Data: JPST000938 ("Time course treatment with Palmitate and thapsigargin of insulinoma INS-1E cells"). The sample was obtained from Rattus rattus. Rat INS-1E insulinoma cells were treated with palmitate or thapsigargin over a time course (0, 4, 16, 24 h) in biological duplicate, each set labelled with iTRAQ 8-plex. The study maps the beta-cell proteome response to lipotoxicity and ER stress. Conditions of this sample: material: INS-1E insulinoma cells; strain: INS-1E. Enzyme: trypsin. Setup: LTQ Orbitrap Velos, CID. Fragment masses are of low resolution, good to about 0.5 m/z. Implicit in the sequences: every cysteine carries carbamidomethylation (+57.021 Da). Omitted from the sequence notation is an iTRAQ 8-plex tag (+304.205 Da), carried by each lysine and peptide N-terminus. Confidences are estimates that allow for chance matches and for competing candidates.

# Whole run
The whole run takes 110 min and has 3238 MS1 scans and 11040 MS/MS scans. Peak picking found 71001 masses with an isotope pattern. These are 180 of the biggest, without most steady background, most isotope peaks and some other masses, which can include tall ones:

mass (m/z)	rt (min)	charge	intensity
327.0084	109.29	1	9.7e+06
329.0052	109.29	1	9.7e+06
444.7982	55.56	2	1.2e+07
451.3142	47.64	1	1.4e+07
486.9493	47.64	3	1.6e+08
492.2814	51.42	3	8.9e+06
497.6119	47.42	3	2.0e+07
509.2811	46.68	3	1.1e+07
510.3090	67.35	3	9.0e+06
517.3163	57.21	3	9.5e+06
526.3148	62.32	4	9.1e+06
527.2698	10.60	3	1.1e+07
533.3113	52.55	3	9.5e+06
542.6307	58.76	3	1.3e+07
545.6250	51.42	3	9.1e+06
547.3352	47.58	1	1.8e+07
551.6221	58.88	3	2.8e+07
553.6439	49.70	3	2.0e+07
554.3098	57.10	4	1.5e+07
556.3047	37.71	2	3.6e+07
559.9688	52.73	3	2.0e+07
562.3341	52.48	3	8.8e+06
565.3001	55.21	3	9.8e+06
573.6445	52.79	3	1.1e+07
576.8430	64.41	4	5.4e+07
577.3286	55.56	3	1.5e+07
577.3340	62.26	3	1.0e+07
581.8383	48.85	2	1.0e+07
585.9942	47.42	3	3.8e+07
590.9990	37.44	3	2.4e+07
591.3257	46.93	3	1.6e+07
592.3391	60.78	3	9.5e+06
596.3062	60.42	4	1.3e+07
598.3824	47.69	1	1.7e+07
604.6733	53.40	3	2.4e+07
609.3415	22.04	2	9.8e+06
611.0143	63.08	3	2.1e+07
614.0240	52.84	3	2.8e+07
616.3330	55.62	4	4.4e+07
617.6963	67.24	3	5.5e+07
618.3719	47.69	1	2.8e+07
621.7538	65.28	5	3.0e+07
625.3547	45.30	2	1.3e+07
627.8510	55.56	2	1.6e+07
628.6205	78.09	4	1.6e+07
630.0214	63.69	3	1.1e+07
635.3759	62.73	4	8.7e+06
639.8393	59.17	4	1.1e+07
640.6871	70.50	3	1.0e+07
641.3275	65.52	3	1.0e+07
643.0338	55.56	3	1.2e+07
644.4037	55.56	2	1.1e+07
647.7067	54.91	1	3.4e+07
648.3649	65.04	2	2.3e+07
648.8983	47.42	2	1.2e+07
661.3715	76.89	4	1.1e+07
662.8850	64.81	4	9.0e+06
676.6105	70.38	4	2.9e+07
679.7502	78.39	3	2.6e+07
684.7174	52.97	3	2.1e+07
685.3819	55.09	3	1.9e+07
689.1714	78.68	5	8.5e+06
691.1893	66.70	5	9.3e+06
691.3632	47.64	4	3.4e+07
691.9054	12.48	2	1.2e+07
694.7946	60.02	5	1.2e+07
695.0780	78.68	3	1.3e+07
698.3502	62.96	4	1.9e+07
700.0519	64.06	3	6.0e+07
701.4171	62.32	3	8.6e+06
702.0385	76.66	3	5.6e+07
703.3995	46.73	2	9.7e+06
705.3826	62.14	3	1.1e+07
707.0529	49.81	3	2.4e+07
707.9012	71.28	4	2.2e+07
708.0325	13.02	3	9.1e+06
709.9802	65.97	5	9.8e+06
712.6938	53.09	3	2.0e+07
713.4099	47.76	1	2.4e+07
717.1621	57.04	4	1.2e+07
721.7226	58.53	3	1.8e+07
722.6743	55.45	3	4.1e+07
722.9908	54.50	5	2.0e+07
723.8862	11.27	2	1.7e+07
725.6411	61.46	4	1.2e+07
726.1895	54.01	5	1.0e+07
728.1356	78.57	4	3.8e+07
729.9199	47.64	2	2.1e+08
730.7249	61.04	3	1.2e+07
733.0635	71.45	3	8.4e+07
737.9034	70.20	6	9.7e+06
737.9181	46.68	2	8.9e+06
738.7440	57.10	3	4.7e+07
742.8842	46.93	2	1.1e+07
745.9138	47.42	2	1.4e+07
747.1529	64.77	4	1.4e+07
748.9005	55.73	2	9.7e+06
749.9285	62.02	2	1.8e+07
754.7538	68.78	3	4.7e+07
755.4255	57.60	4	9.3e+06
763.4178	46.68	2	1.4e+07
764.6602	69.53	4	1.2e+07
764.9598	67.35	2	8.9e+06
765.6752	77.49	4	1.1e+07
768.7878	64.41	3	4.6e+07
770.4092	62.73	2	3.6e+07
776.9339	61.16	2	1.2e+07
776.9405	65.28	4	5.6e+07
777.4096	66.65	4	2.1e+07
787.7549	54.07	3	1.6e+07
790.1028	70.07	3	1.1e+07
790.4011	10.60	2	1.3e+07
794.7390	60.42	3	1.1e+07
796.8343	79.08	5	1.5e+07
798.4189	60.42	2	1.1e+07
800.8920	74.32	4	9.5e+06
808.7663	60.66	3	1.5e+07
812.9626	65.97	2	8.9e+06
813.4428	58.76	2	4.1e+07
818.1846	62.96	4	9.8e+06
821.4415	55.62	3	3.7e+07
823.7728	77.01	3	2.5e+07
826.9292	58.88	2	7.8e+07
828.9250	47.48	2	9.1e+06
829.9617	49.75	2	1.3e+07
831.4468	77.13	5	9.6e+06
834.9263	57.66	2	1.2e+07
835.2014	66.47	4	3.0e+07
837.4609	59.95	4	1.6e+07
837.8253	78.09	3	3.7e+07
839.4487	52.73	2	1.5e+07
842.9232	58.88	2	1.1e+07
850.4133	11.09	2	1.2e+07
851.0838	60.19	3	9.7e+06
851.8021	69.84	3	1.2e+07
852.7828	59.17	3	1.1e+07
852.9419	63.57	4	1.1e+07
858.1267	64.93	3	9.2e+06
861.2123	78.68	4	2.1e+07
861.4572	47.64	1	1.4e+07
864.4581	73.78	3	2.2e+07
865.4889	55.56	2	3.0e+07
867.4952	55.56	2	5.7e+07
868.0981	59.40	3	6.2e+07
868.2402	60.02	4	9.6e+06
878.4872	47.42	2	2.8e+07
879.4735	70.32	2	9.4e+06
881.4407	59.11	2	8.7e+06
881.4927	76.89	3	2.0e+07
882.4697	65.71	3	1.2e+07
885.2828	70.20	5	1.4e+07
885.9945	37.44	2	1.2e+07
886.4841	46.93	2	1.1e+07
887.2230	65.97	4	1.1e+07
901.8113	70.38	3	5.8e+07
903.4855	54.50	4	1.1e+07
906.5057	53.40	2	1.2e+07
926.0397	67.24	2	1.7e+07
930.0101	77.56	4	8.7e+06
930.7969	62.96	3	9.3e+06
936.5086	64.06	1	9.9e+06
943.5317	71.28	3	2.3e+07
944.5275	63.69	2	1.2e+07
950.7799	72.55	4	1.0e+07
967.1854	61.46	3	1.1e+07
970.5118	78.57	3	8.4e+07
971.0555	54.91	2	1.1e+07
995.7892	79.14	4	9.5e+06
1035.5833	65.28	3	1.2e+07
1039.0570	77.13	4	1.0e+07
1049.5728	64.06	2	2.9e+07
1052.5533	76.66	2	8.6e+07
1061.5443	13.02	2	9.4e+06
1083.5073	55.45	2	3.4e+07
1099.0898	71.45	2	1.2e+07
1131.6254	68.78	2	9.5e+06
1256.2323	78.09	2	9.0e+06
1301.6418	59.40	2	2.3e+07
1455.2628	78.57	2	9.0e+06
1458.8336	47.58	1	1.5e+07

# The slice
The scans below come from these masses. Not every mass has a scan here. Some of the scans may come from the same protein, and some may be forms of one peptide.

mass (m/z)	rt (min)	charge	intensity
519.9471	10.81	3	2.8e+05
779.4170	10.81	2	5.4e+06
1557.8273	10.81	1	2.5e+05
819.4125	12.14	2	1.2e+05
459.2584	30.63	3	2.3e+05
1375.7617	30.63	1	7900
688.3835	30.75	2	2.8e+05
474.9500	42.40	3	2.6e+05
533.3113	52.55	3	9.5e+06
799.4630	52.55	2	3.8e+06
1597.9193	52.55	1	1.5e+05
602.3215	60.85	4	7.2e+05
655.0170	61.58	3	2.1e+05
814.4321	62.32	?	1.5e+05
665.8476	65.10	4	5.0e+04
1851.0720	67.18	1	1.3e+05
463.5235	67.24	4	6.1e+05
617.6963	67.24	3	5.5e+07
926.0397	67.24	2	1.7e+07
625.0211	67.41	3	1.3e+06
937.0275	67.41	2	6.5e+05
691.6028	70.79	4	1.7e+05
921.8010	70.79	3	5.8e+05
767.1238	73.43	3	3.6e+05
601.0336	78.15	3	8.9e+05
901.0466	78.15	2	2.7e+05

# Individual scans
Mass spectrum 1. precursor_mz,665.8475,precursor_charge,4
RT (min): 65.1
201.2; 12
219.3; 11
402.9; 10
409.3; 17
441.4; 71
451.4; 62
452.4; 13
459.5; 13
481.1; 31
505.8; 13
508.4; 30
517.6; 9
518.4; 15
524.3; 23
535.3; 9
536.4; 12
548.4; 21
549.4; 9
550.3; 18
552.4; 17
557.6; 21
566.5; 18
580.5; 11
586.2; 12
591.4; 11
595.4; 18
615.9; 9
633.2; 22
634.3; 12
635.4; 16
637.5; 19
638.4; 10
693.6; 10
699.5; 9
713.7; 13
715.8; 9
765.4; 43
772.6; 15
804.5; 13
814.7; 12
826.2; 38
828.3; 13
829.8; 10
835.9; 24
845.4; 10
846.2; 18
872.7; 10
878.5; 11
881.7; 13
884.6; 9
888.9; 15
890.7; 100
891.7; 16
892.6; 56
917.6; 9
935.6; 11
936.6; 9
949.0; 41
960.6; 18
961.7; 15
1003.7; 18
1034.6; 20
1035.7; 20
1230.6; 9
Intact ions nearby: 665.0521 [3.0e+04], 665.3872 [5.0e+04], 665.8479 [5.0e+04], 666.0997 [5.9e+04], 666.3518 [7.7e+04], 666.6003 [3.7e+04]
Annotation: nothing assigned
First choice: unknown

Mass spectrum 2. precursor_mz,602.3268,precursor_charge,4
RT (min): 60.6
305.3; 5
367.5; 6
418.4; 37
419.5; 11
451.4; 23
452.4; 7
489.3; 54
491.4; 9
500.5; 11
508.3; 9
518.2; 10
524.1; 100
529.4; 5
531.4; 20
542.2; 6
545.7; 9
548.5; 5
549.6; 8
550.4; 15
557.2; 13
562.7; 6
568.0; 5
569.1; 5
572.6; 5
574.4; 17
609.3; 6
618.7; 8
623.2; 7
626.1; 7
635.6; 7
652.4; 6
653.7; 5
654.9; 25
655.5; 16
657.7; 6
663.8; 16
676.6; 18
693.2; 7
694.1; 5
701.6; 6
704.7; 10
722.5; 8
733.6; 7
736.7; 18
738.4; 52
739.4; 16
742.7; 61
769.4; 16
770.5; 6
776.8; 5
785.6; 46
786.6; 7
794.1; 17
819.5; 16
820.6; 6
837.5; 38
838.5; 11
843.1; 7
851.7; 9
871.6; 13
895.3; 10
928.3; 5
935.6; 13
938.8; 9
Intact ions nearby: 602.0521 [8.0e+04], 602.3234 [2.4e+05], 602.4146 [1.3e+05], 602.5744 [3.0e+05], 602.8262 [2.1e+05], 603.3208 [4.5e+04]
Annotation: nothing assigned
First choice: no confident match

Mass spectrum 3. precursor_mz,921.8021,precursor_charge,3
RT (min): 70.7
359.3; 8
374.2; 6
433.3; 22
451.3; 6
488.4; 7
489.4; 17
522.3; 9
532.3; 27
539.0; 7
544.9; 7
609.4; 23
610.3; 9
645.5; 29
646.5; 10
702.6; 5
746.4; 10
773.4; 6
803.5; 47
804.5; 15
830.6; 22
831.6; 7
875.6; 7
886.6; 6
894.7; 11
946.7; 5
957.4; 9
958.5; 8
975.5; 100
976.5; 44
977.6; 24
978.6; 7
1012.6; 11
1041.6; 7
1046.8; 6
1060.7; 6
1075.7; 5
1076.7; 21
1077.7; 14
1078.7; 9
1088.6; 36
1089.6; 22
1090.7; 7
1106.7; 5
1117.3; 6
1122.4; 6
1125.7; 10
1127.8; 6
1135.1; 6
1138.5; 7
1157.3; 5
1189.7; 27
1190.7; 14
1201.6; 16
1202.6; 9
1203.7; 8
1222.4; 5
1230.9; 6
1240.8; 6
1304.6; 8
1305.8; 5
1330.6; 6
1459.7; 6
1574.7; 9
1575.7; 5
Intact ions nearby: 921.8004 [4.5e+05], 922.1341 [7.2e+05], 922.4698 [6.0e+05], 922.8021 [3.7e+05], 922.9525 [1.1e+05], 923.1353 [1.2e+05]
Annotation: 359.3 (y3) | 433.3 (b1) | 488.4 (y9++) | 489.4 (b6++) | 522.3 (y4) | 532.3 (b2) | 544.9 (y10++) | 609.4 (y5) | 610.3 (y5 isotope) | 645.5 (b3) | 646.5 (b3 isotope) | 702.6 (b4) | 746.4 (y6) | 803.5 (y7) | 804.5 (y7 isotope) | 830.6 (b5) | 831.6 (b5 isotope) | 957.4 (y9-H2O) | 975.5 (y9) | 976.5 (y9 isotope) | 1076.7 (b7) | 1077.7 (b7 isotope) | 1088.6 (y10) | 1089.6 (y10 isotope) | 1157.3 (y21-H2O++) | 1189.7 (b8) | 1190.7 (b8 isotope) | 1201.6 (y11) | 1202.6 (y11 isotope) | 1330.6 (y12) | 1459.7 (y13) | 1574.7 (y14) | 1575.7 (y14 isotope)
First choice: QVLGQM[+15.9949]VIDEELLGDGHSYSPR
Estimated confidence: confident
Protein: Proteasome subunit beta type-4 (Psmb4, G3V8U9, Rattus norvegicus)

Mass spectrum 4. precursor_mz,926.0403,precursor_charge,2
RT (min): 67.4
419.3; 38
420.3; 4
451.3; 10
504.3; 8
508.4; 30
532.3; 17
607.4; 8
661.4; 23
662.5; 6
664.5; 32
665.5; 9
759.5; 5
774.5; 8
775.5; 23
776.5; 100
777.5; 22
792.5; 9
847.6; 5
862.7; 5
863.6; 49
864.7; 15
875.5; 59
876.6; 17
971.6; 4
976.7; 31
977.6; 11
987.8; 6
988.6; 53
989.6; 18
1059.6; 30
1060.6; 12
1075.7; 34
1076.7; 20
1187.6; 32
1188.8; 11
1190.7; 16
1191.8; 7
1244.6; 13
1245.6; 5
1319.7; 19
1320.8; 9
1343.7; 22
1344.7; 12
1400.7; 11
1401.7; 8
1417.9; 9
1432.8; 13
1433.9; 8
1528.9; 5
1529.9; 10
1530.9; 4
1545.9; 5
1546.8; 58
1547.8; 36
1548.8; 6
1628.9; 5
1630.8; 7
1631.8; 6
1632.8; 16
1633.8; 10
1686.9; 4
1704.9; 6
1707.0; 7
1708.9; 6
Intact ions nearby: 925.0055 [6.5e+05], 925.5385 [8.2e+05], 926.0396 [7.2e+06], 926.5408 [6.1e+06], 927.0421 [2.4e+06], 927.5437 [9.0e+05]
Annotation: 419.3 (b1) | 420.3 (b1 isotope) | 451.3 (y1) | 504.3 (a2) | 508.4 (y2) | 532.3 (b2) | 607.4 (y3) | 661.4 (b3) | 662.5 (b3 isotope) | 664.5 (y4) | 665.5 (y4 isotope) | 759.5 (b4-NH3) | 774.5 (y5-H2O) | 775.5 (y5-NH3) | 776.5 (b4) | 777.5 (b4 isotope) | 792.5 (y5) | 847.6 (a5) | 863.6 (y6) | 864.7 (y6 isotope) | 875.5 (b5) | 876.6 (b5 isotope) | 971.6 (b6-NH3) | 976.7 (y7) | 977.6 (y7 isotope) | 988.6 (b6) | 989.6 (b6 isotope) | 1059.6 (b7) | 1060.6 (b7 isotope) | 1075.7 (y8) | 1076.7 (y8 isotope) | 1187.6 (b8) | 1188.8 (b8 isotope) | 1190.7 (y9) | 1191.8 (y9 isotope) | 1244.6 (b9) | 1245.6 (b9 isotope) | 1319.7 (y10) | 1320.8 (y10 isotope) | 1343.7 (b10) | 1344.7 (b10 isotope) | 1400.7 (b11) | 1401.7 (b11 isotope) | 1432.8 (y11) | 1433.9 (y11 isotope)
First choice: NIEDVIAQGVGK
Estimated confidence: confident
Protein: Large ribosomal subunit protein P2 (Rplp2, P02401, Rattus norvegicus)

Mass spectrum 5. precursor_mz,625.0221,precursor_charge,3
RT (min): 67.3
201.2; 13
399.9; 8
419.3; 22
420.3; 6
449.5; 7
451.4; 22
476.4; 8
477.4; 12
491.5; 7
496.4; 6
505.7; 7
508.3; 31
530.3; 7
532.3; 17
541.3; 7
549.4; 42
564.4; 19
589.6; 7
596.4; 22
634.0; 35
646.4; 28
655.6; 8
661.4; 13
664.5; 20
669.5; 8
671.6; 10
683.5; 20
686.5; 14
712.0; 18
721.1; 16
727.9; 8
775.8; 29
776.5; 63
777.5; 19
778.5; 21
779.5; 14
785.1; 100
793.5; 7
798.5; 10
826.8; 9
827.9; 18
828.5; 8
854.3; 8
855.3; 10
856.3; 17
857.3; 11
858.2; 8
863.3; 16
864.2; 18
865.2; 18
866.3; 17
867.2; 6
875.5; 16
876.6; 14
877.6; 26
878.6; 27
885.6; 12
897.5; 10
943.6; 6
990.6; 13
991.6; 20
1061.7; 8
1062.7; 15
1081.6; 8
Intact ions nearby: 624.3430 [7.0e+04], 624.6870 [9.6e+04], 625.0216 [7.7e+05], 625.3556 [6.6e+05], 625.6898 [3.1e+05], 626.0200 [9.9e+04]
Compared with scan 4, the neutral mass is about 21.98 Da heavier. Shared peaks include scan 4's b1, y1, y2 and y4. Moved by the same mass: scan 4's b4 to 798.5, b5 to 897.5, b7 to 1081.6.
Annotation: 419.3 (b1) | 420.3 (b1 isotope) | 449.5 (b5++) | 451.4 (y1) | 508.3 (y2) | 532.3 (b2 or b7-H2O++) | 541.3 (b7++) | 634.0 (b9++) | 646.4 (y4-H2O) | 664.5 (y4) | 671.6 (y10++) | 683.5 (b3 or b10++) | 712.0 (b11++) | 727.9 (y11++) | 798.5 (b4) | 897.5 (b5) | 1081.6 (b7)
First choice: NIEDVIAQGVGK + a sodium ion in place of a proton (+21.982 Da) (site open)
Estimated confidence: fairly confident
Protein: Large ribosomal subunit protein P2 (Rplp2, P02401, Rattus norvegicus)

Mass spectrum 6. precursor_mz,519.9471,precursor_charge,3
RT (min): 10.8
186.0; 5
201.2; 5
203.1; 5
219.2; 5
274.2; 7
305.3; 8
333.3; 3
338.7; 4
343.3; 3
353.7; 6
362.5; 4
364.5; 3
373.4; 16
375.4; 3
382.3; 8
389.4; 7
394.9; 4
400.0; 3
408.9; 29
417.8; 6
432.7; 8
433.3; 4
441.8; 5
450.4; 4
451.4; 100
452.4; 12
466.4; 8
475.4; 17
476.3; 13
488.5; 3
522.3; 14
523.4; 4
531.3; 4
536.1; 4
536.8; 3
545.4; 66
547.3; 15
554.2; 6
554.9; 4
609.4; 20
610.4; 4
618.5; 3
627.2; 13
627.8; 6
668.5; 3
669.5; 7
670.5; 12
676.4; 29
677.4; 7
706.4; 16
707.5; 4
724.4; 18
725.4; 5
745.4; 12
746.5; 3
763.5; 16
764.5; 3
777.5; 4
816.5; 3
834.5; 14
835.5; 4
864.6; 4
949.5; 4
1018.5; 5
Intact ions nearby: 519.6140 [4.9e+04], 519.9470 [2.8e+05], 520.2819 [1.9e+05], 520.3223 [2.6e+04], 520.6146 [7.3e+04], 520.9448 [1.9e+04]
Annotation: 305.3 (y3++) | 373.4 (b5-H2O++) | 382.3 (b5++) | 408.9 (b6-H2O++) | 417.8 (b6++) | 441.8 (y6++) | 451.4 (y1) | 452.4 (y1 isotope) | 475.4 (b7++) | 522.3 (y2) | 523.4 (y2 isotope) | 545.4 (b9-H2O++) | 547.3 (b3) | 609.4 (y3) | 610.4 (y3 isotope) | 676.4 (b4) | 677.4 (b4 isotope) | 706.4 (y4-H2O) | 724.4 (y4) | 725.4 (y4 isotope) | 745.4 (b5-H2O) | 746.5 (b5-H2O isotope) | 763.5 (b5) | 764.5 (b5 isotope) | 777.5 (y5-H2O) | 816.5 (b6-H2O) | 834.5 (b6) | 835.5 (b6 isotope) | 949.5 (b7) | 1018.5 (b8-H2O)
First choice: GNAESADSAK
Estimated confidence: confident
Protein: SR-related and CTD-associated factor 4 (Scaf4, Q63627, Rattus norvegicus)

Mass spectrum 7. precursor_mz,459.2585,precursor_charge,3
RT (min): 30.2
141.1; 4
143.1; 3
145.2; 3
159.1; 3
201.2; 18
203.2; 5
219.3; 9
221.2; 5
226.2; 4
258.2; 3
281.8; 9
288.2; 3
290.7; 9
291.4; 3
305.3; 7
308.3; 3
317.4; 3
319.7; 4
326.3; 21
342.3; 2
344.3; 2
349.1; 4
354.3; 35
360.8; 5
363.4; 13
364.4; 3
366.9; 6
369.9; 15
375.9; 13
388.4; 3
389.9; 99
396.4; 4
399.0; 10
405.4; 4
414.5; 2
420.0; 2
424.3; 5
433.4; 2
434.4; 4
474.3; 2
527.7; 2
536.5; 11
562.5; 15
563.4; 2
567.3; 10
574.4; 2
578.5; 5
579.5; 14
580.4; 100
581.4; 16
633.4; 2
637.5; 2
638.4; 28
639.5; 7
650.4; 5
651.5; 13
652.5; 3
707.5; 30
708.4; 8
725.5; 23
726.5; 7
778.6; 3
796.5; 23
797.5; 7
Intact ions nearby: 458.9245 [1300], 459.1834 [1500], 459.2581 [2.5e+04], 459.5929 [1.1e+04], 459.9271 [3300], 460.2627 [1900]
Annotation: 290.7 (y2++) | 326.3 (y3++) | 354.3 (b4-H2O++) | 363.4 (b4++) | 369.9 (y4++) | 389.9 (b5-H2O++) | 399.0 (b5++) | 405.4 (y5++) | 424.3 (a1) | 433.4 (y1-H2O) | 434.4 (y1-NH3) | 562.5 (y2-H2O) | 567.3 (b2) | 580.4 (y2) | 581.4 (y2 isotope) | 633.4 (y3-H2O) | 638.4 (b3) | 639.5 (b3 isotope) | 651.5 (y3) | 652.5 (y3 isotope) | 707.5 (b4-H2O) | 708.4 (b4-H2O isotope) | 725.5 (b4) | 726.5 (b4 isotope) | 796.5 (b5) | 797.5 (b5 isotope)
First choice: FDASAEK
Estimated confidence: confident
Protein: Marker of proliferation Ki-67 (Mki67, D4A0Y6, Rattus norvegicus)

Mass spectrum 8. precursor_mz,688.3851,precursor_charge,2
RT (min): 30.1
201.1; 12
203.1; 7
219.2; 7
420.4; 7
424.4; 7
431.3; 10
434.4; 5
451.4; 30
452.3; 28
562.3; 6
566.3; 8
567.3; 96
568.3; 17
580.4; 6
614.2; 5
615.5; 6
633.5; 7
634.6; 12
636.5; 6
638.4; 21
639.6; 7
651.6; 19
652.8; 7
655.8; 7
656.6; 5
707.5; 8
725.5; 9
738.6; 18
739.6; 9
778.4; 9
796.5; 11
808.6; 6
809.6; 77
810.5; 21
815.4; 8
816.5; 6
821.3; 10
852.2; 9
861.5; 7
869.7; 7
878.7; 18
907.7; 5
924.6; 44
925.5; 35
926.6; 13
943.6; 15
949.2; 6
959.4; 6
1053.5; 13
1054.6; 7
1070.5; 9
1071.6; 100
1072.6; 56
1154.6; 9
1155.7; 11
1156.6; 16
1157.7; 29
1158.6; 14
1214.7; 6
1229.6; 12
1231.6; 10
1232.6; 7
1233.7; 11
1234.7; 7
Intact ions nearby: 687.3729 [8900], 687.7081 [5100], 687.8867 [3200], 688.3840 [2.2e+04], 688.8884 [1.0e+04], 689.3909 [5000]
The same neutral mass as scan 7, in a different charge state and at about the same time. Shared peaks include scan 7's b2, b3, b4, b5, y2 and y3.
Annotation: 424.4 (a1) | 434.4 (y1-NH3) | 451.4 (y1) | 452.3 (b1) | 567.3 (b2) | 568.3 (b2 isotope) | 580.4 (y2) | 633.5 (y3-H2O) | 638.4 (b3) | 639.6 (b3 isotope) | 651.6 (y3) | 652.8 (y3 isotope) | 707.5 (b4-H2O) | 725.5 (b4) | 738.6 (y4) | 739.6 (y4 isotope) | 778.4 (b5-H2O) | 796.5 (b5) | 809.6 (y5) | 810.5 (y5 isotope) | 924.6 (y6)
First choice: FDASAEK
Estimated confidence: confident
Protein: Marker of proliferation Ki-67 (Mki67, D4A0Y6, Rattus norvegicus)

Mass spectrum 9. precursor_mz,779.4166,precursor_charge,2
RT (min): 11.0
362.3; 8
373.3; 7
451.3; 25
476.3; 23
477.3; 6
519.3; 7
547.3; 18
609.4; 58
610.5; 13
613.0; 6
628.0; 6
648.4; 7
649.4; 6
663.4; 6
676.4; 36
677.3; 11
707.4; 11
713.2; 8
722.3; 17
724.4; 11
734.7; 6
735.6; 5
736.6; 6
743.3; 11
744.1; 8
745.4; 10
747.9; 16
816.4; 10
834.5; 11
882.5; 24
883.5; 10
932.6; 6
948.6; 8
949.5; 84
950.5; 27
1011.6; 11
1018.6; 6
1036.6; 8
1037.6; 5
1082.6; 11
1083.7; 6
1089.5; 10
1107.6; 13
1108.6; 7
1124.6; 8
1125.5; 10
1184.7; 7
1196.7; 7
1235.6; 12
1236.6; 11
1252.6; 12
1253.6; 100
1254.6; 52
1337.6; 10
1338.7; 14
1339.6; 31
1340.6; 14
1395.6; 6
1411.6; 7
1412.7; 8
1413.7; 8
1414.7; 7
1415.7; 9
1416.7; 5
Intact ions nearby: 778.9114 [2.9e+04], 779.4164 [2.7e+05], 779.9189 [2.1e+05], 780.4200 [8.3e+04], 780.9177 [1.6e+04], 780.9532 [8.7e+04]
The same neutral mass as scan 6, at another charge and at about the same time. Shared peaks include scan 6's b3, b4, b6, b7, y1, y3 and y4.
Annotation: 362.3 (b1) | 451.3 (y1) | 476.3 (b2) | 477.3 (b2 isotope) | 519.3 (a3) | 547.3 (b3) | 609.4 (y3) | 610.5 (y3 isotope) | 648.4 (a4) | 676.4 (b4) | 677.3 (b4 isotope) | 707.4 (y4-NH3) | 724.4 (y4) | 745.4 (b5-H2O) | 816.4 (b6-H2O) | 834.5 (b6) | 882.5 (y6) | 883.5 (y6 isotope) | 932.6 (b7-NH3) | 949.5 (b7) | 950.5 (b7 isotope) | 1011.6 (y7) | 1018.6 (b8-H2O) | 1036.6 (b8) | 1037.6 (b8 isotope) | 1082.6 (y8) | 1083.7 (y8 isotope) | 1089.5 (b9-H2O) | 1107.6 (b9) | 1108.6 (b9 isotope) | 1196.7 (y9)
First choice: GNAESADSAK
Estimated confidence: confident
Protein: SR-related and CTD-associated factor 4 (Scaf4, Q63627, Rattus norvegicus)

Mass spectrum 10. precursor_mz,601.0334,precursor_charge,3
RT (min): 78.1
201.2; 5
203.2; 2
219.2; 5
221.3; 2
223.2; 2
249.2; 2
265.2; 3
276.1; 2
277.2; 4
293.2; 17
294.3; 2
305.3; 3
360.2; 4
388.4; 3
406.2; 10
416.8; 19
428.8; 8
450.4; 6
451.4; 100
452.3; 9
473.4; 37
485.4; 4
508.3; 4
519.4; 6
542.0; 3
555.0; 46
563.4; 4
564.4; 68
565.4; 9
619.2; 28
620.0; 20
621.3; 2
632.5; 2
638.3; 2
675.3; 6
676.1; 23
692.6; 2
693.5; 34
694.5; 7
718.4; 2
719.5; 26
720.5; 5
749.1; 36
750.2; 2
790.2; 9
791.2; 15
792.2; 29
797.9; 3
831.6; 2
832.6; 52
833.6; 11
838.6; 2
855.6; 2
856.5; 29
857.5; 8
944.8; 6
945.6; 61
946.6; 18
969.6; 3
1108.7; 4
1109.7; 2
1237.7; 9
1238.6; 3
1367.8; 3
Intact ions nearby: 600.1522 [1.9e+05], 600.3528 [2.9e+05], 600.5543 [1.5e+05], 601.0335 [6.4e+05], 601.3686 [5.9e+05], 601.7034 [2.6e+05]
Annotation: 360.2 (b4++) | 416.8 (b5++) | 428.8 (y4++) | 451.4 (y1) | 452.3 (y1 isotope) | 473.4 (b6++) | 485.4 (y5++) | 542.0 (y6++) | 555.0 (b7++) | 564.4 (y2) | 565.4 (y2 isotope) | 619.2 (b8++) | 676.1 (b9++) | 693.5 (y3) | 694.5 (y3 isotope) | 719.5 (b4) | 720.5 (b4 isotope) | 832.6 (b5) | 833.6 (b5 isotope) | 838.6 (y4-H2O) | 856.5 (y4) | 857.5 (y4 isotope) | 945.6 (b6) | 946.6 (b6 isotope) | 969.6 (y5) | 1108.7 (b7) | 1109.7 (b7 isotope) | 1237.7 (b8) | 1238.6 (b8 isotope)
First choice: SDLVLLYELK
Estimated confidence: confident
Protein: DNA methyltransferase 1-associated protein 1 (Dmap1, F7FQE3, Rattus norvegicus)

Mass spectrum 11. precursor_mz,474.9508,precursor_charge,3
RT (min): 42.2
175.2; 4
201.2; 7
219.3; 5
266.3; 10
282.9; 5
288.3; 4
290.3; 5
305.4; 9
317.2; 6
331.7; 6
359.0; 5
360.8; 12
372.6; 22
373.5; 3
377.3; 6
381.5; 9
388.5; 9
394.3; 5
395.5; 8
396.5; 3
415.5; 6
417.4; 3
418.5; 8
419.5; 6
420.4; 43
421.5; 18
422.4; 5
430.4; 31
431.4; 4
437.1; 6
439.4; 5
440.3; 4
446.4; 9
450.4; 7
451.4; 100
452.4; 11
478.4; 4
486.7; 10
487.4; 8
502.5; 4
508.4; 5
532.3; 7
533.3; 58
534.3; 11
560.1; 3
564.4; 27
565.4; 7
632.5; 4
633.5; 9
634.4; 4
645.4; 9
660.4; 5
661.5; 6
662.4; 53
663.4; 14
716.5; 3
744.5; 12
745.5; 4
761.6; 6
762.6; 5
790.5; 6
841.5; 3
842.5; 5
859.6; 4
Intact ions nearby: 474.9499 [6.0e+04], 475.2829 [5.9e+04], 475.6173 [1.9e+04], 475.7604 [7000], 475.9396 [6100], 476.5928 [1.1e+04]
Annotation: 420.4 (b1) | 430.4 (b5++) | 451.4 (y1) | 452.4 (y1 isotope) | 486.7 (b6++) | 502.5 (y6++) | 564.4 (y2) | 565.4 (y2 isotope) | 661.5 (y3) | 744.5 (b4-H2O) | 745.5 (b4-H2O isotope) | 859.6 (b5)
First choice: DDNLPIK
Estimated confidence: doubtful
Alternative assignments: AEQEPLK [doubtful]; DRGEPLK [doubtful]
The evidence is split between these peptides.

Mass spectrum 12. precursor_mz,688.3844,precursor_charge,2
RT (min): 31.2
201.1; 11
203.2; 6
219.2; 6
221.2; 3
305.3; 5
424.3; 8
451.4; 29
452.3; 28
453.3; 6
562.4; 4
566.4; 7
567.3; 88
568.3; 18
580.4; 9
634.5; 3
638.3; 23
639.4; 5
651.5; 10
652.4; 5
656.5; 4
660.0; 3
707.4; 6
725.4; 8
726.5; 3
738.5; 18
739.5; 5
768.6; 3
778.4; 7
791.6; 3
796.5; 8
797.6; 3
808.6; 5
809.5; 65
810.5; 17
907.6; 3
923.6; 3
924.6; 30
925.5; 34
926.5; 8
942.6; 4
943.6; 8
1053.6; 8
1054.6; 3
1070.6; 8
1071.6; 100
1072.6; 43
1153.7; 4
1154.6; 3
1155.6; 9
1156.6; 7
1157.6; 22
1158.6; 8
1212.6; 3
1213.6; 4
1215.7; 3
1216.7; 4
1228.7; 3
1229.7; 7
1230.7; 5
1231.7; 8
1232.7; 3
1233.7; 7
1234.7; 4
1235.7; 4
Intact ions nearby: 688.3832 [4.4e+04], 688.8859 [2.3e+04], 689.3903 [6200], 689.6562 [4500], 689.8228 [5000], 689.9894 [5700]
Same neutral mass as scan 7, in a different charge state. Recurring here: scan 7's b2, b3, b4, b5, y2 and y3.
Annotation: 424.3 (a1) | 451.4 (y1) | 452.3 (b1) | 453.3 (b1 isotope) | 562.4 (y2-H2O) | 567.3 (b2) | 568.3 (b2 isotope) | 580.4 (y2) | 634.5 (y3-NH3) | 638.3 (b3) | 639.4 (b3 isotope) | 651.5 (y3) | 652.4 (y3 isotope) | 707.4 (b4-H2O) | 725.4 (b4) | 726.5 (b4 isotope) | 738.5 (y4) | 739.5 (y4 isotope) | 768.6 (a5) | 778.4 (b5-H2O) | 796.5 (b5) | 797.6 (b5 isotope) | 809.5 (y5) | 810.5 (y5 isotope) | 924.6 (y6) | 925.5 (b6) | 926.5 (b6 isotope)
First choice: FDASAEK
Estimated confidence: confident
Protein: Marker of proliferation Ki-67 (Mki67, D4A0Y6, Rattus norvegicus)

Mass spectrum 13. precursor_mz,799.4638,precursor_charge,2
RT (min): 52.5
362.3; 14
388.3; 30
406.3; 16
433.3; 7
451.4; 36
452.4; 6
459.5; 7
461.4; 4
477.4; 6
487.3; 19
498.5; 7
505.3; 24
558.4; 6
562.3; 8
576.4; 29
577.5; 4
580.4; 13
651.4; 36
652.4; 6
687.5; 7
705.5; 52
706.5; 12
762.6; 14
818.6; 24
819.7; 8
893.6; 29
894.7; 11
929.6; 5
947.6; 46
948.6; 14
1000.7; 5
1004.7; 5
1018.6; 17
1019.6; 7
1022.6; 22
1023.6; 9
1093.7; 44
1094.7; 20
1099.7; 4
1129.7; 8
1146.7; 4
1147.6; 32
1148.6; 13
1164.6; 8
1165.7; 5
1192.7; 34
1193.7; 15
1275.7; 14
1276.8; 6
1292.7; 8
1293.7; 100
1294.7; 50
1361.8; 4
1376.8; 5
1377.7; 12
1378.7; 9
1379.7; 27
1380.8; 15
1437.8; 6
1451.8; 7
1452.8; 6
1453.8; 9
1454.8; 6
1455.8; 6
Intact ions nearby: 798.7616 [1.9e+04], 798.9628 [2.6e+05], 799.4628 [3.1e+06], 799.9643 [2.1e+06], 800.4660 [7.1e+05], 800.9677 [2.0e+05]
Annotation: 406.3 (b1) | 433.3 (y1-H2O) | 451.4 (y1) | 452.4 (y1 isotope) | 477.4 (a2) | 487.3 (b2-H2O) | 505.3 (b2) | 558.4 (b3-H2O) | 562.3 (y2-H2O) | 576.4 (b3) | 577.5 (b3 isotope) | 580.4 (y2) | 651.4 (y3) | 652.4 (y3 isotope) | 687.5 (b4-H2O) | 705.5 (b4) | 706.5 (b4 isotope) | 818.6 (b5) | 819.7 (b5 isotope) | 893.6 (y5) | 894.7 (y5 isotope) | 929.6 (b6-H2O) | 947.6 (b6) | 948.6 (b6 isotope) | 1000.7 (b7-H2O) | 1004.7 (y6-H2O) | 1018.6 (b7) | 1019.6 (b7 isotope) | 1022.6 (y6) | 1023.6 (y6 isotope) | 1093.7 (y7) | 1094.7 (y7 isotope) | 1129.7 (b8-H2O) | 1147.6 (b8) | 1148.6 (b8 isotope) | 1192.7 (y8) | 1193.7 (y8 isotope)
First choice: TVAELEAEK
Estimated confidence: confident
Protein: proton-translocating NAD(P)(+) transhydrogenase (Nnt, A0A8I6A0P0, Rattus norvegicus)

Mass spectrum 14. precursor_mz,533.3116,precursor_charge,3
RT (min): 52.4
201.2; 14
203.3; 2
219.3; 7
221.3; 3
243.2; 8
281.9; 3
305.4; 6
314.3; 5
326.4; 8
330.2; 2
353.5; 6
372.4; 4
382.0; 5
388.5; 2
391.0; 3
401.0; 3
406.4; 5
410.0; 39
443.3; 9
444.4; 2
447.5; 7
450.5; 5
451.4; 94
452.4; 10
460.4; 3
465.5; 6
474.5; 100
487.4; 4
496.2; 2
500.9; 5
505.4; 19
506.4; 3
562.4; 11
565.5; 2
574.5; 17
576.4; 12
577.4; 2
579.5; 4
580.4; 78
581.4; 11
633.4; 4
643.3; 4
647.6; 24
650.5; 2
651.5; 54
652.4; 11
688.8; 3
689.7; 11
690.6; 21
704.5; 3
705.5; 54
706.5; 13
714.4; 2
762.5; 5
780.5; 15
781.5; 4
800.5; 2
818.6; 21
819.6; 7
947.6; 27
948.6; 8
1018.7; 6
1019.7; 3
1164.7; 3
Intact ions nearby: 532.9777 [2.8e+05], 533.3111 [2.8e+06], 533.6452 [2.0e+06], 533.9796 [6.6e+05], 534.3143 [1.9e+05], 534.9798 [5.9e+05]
The same neutral mass as scan 13, in a different charge state and at about the same time. The peaks in common include that scan's b3, b4, b5, b6, b7, y1, y2 and y3.
Annotation: 326.4 (y3++) | 353.5 (b4++) | 391.0 (y4++) | 406.4 (b1) | 410.0 (b5++) | 447.5 (y5++) | 451.4 (y1) | 452.4 (y1 isotope) | 474.5 (b6++) | 487.4 (b2-H2O) | 500.9 (b7-H2O++) | 505.4 (b2) | 506.4 (b2 isotope) | 562.4 (y2-H2O) | 565.5 (b8-H2O++) | 574.5 (b8++) | 576.4 (b3) | 577.4 (b3 isotope) | 580.4 (y2) | 581.4 (y2 isotope) | 633.4 (y3-H2O) | 651.5 (y3) | 652.4 (y3 isotope) | 705.5 (b4) | 706.5 (b4 isotope) | 762.5 (y4-H2O) | 780.5 (y4) | 781.5 (y4 isotope) | 800.5 (b5-H2O) | 818.6 (b5) | 819.6 (b5 isotope) | 947.6 (b6) | 948.6 (b6 isotope) | 1018.7 (b7) | 1019.7 (b7 isotope)
First choice: TVAELEAEK
Estimated confidence: confident
Protein: proton-translocating NAD(P)(+) transhydrogenase (Nnt, A0A8I6A0P0, Rattus norvegicus)

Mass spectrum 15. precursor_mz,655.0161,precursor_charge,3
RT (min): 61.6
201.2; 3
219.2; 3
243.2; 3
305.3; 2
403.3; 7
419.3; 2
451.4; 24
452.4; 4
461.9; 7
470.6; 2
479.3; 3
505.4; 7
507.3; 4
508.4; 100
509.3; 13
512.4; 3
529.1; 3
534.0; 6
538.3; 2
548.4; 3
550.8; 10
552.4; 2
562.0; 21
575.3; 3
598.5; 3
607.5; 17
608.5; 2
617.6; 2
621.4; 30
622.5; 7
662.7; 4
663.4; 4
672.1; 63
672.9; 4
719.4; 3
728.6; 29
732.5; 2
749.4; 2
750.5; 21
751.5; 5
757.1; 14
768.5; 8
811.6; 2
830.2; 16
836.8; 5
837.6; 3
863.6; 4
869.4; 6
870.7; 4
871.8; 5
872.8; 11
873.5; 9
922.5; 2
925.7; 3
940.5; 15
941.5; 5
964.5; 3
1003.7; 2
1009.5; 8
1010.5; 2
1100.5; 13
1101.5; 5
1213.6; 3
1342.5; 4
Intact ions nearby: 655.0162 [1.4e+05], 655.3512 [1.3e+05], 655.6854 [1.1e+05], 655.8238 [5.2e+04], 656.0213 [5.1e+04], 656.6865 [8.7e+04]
Annotation: 419.3 (b1) | 451.4 (y1) | 452.4 (y1 isotope) | 461.9 (b6-H2O++) | 508.4 (y2) | 509.3 (y2 isotope) | 512.4 (y6++) | 550.8 (b7++) | 607.5 (b8++) | 621.4 (y3) | 622.5 (y3 isotope) | 672.1 (y9++ or b9++) | 719.4 (b10-H2O++) | 728.6 (b10++) | 732.5 (y4-H2O) | 750.5 (y4) | 751.5 (y4 isotope) | 757.1 (b11++) | 768.5 (b4) | 863.6 (y5) | 869.4 (b5) | 940.5 (b6) | 941.5 (b6 isotope) | 1100.5 (b7) | 1101.5 (b7 isotope) | 1213.6 (b8)
First choice: NDSFTACIELGK
Estimated confidence: confident
Protein: Spectrin beta chain (Sptbn1, A6JQC5, Rattus norvegicus)

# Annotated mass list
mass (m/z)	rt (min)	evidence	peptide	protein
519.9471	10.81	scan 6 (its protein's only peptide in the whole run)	GNAESADSAK	Scaf4 (rests on one peptide)
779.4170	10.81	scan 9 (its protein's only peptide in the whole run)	GNAESADSAK	Scaf4 (rests on one peptide)
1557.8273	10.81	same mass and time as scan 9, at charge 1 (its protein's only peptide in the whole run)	GNAESADSAK	Scaf4 (rests on one peptide)
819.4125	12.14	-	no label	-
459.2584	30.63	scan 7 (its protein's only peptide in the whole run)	FDASAEK	Mki67 (rests on one peptide)
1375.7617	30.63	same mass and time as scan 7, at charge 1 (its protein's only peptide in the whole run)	FDASAEK	Mki67 (rests on one peptide)
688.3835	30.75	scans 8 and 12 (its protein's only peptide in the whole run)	FDASAEK	Mki67 (rests on one peptide)
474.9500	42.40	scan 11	DDNLPIK (only a guess)	-
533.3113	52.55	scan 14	TVAELEAEK	Nnt
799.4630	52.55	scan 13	TVAELEAEK	Nnt
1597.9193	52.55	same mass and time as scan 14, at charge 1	TVAELEAEK	Nnt
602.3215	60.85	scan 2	no label	-
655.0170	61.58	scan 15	NDSFTACIELGK	Sptbn1
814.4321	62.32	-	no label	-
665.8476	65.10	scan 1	no label	-
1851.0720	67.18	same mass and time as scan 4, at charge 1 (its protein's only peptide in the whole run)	NIEDVIAQGVGK	Rplp2 (rests on one peptide)
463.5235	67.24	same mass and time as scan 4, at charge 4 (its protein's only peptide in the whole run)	NIEDVIAQGVGK	Rplp2 (rests on one peptide)
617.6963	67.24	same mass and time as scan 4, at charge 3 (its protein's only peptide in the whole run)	NIEDVIAQGVGK	Rplp2 (rests on one peptide)
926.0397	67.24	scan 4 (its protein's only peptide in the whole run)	NIEDVIAQGVGK	Rplp2 (rests on one peptide)
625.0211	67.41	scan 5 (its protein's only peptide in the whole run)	NIEDVIAQGVGK, carrying a sodium ion in place of a proton (+21.982 Da) at an undetermined site	Rplp2 (rests on one peptide)
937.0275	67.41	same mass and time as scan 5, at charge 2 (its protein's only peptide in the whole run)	NIEDVIAQGVGK with a sodium ion in place of a proton (+21.982 Da) (unlocalised)	Rplp2 (rests on one peptide)
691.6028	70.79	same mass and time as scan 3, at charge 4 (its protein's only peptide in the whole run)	QVLGQM[+15.9949]VIDEELLGDGHSYSPR	Psmb4 (rests on one peptide)
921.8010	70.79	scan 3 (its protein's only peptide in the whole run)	QVLGQM[+15.9949]VIDEELLGDGHSYSPR	Psmb4 (rests on one peptide)
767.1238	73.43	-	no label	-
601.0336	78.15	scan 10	SDLVLLYELK	Dmap1
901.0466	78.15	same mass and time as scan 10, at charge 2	SDLVLLYELK	Dmap1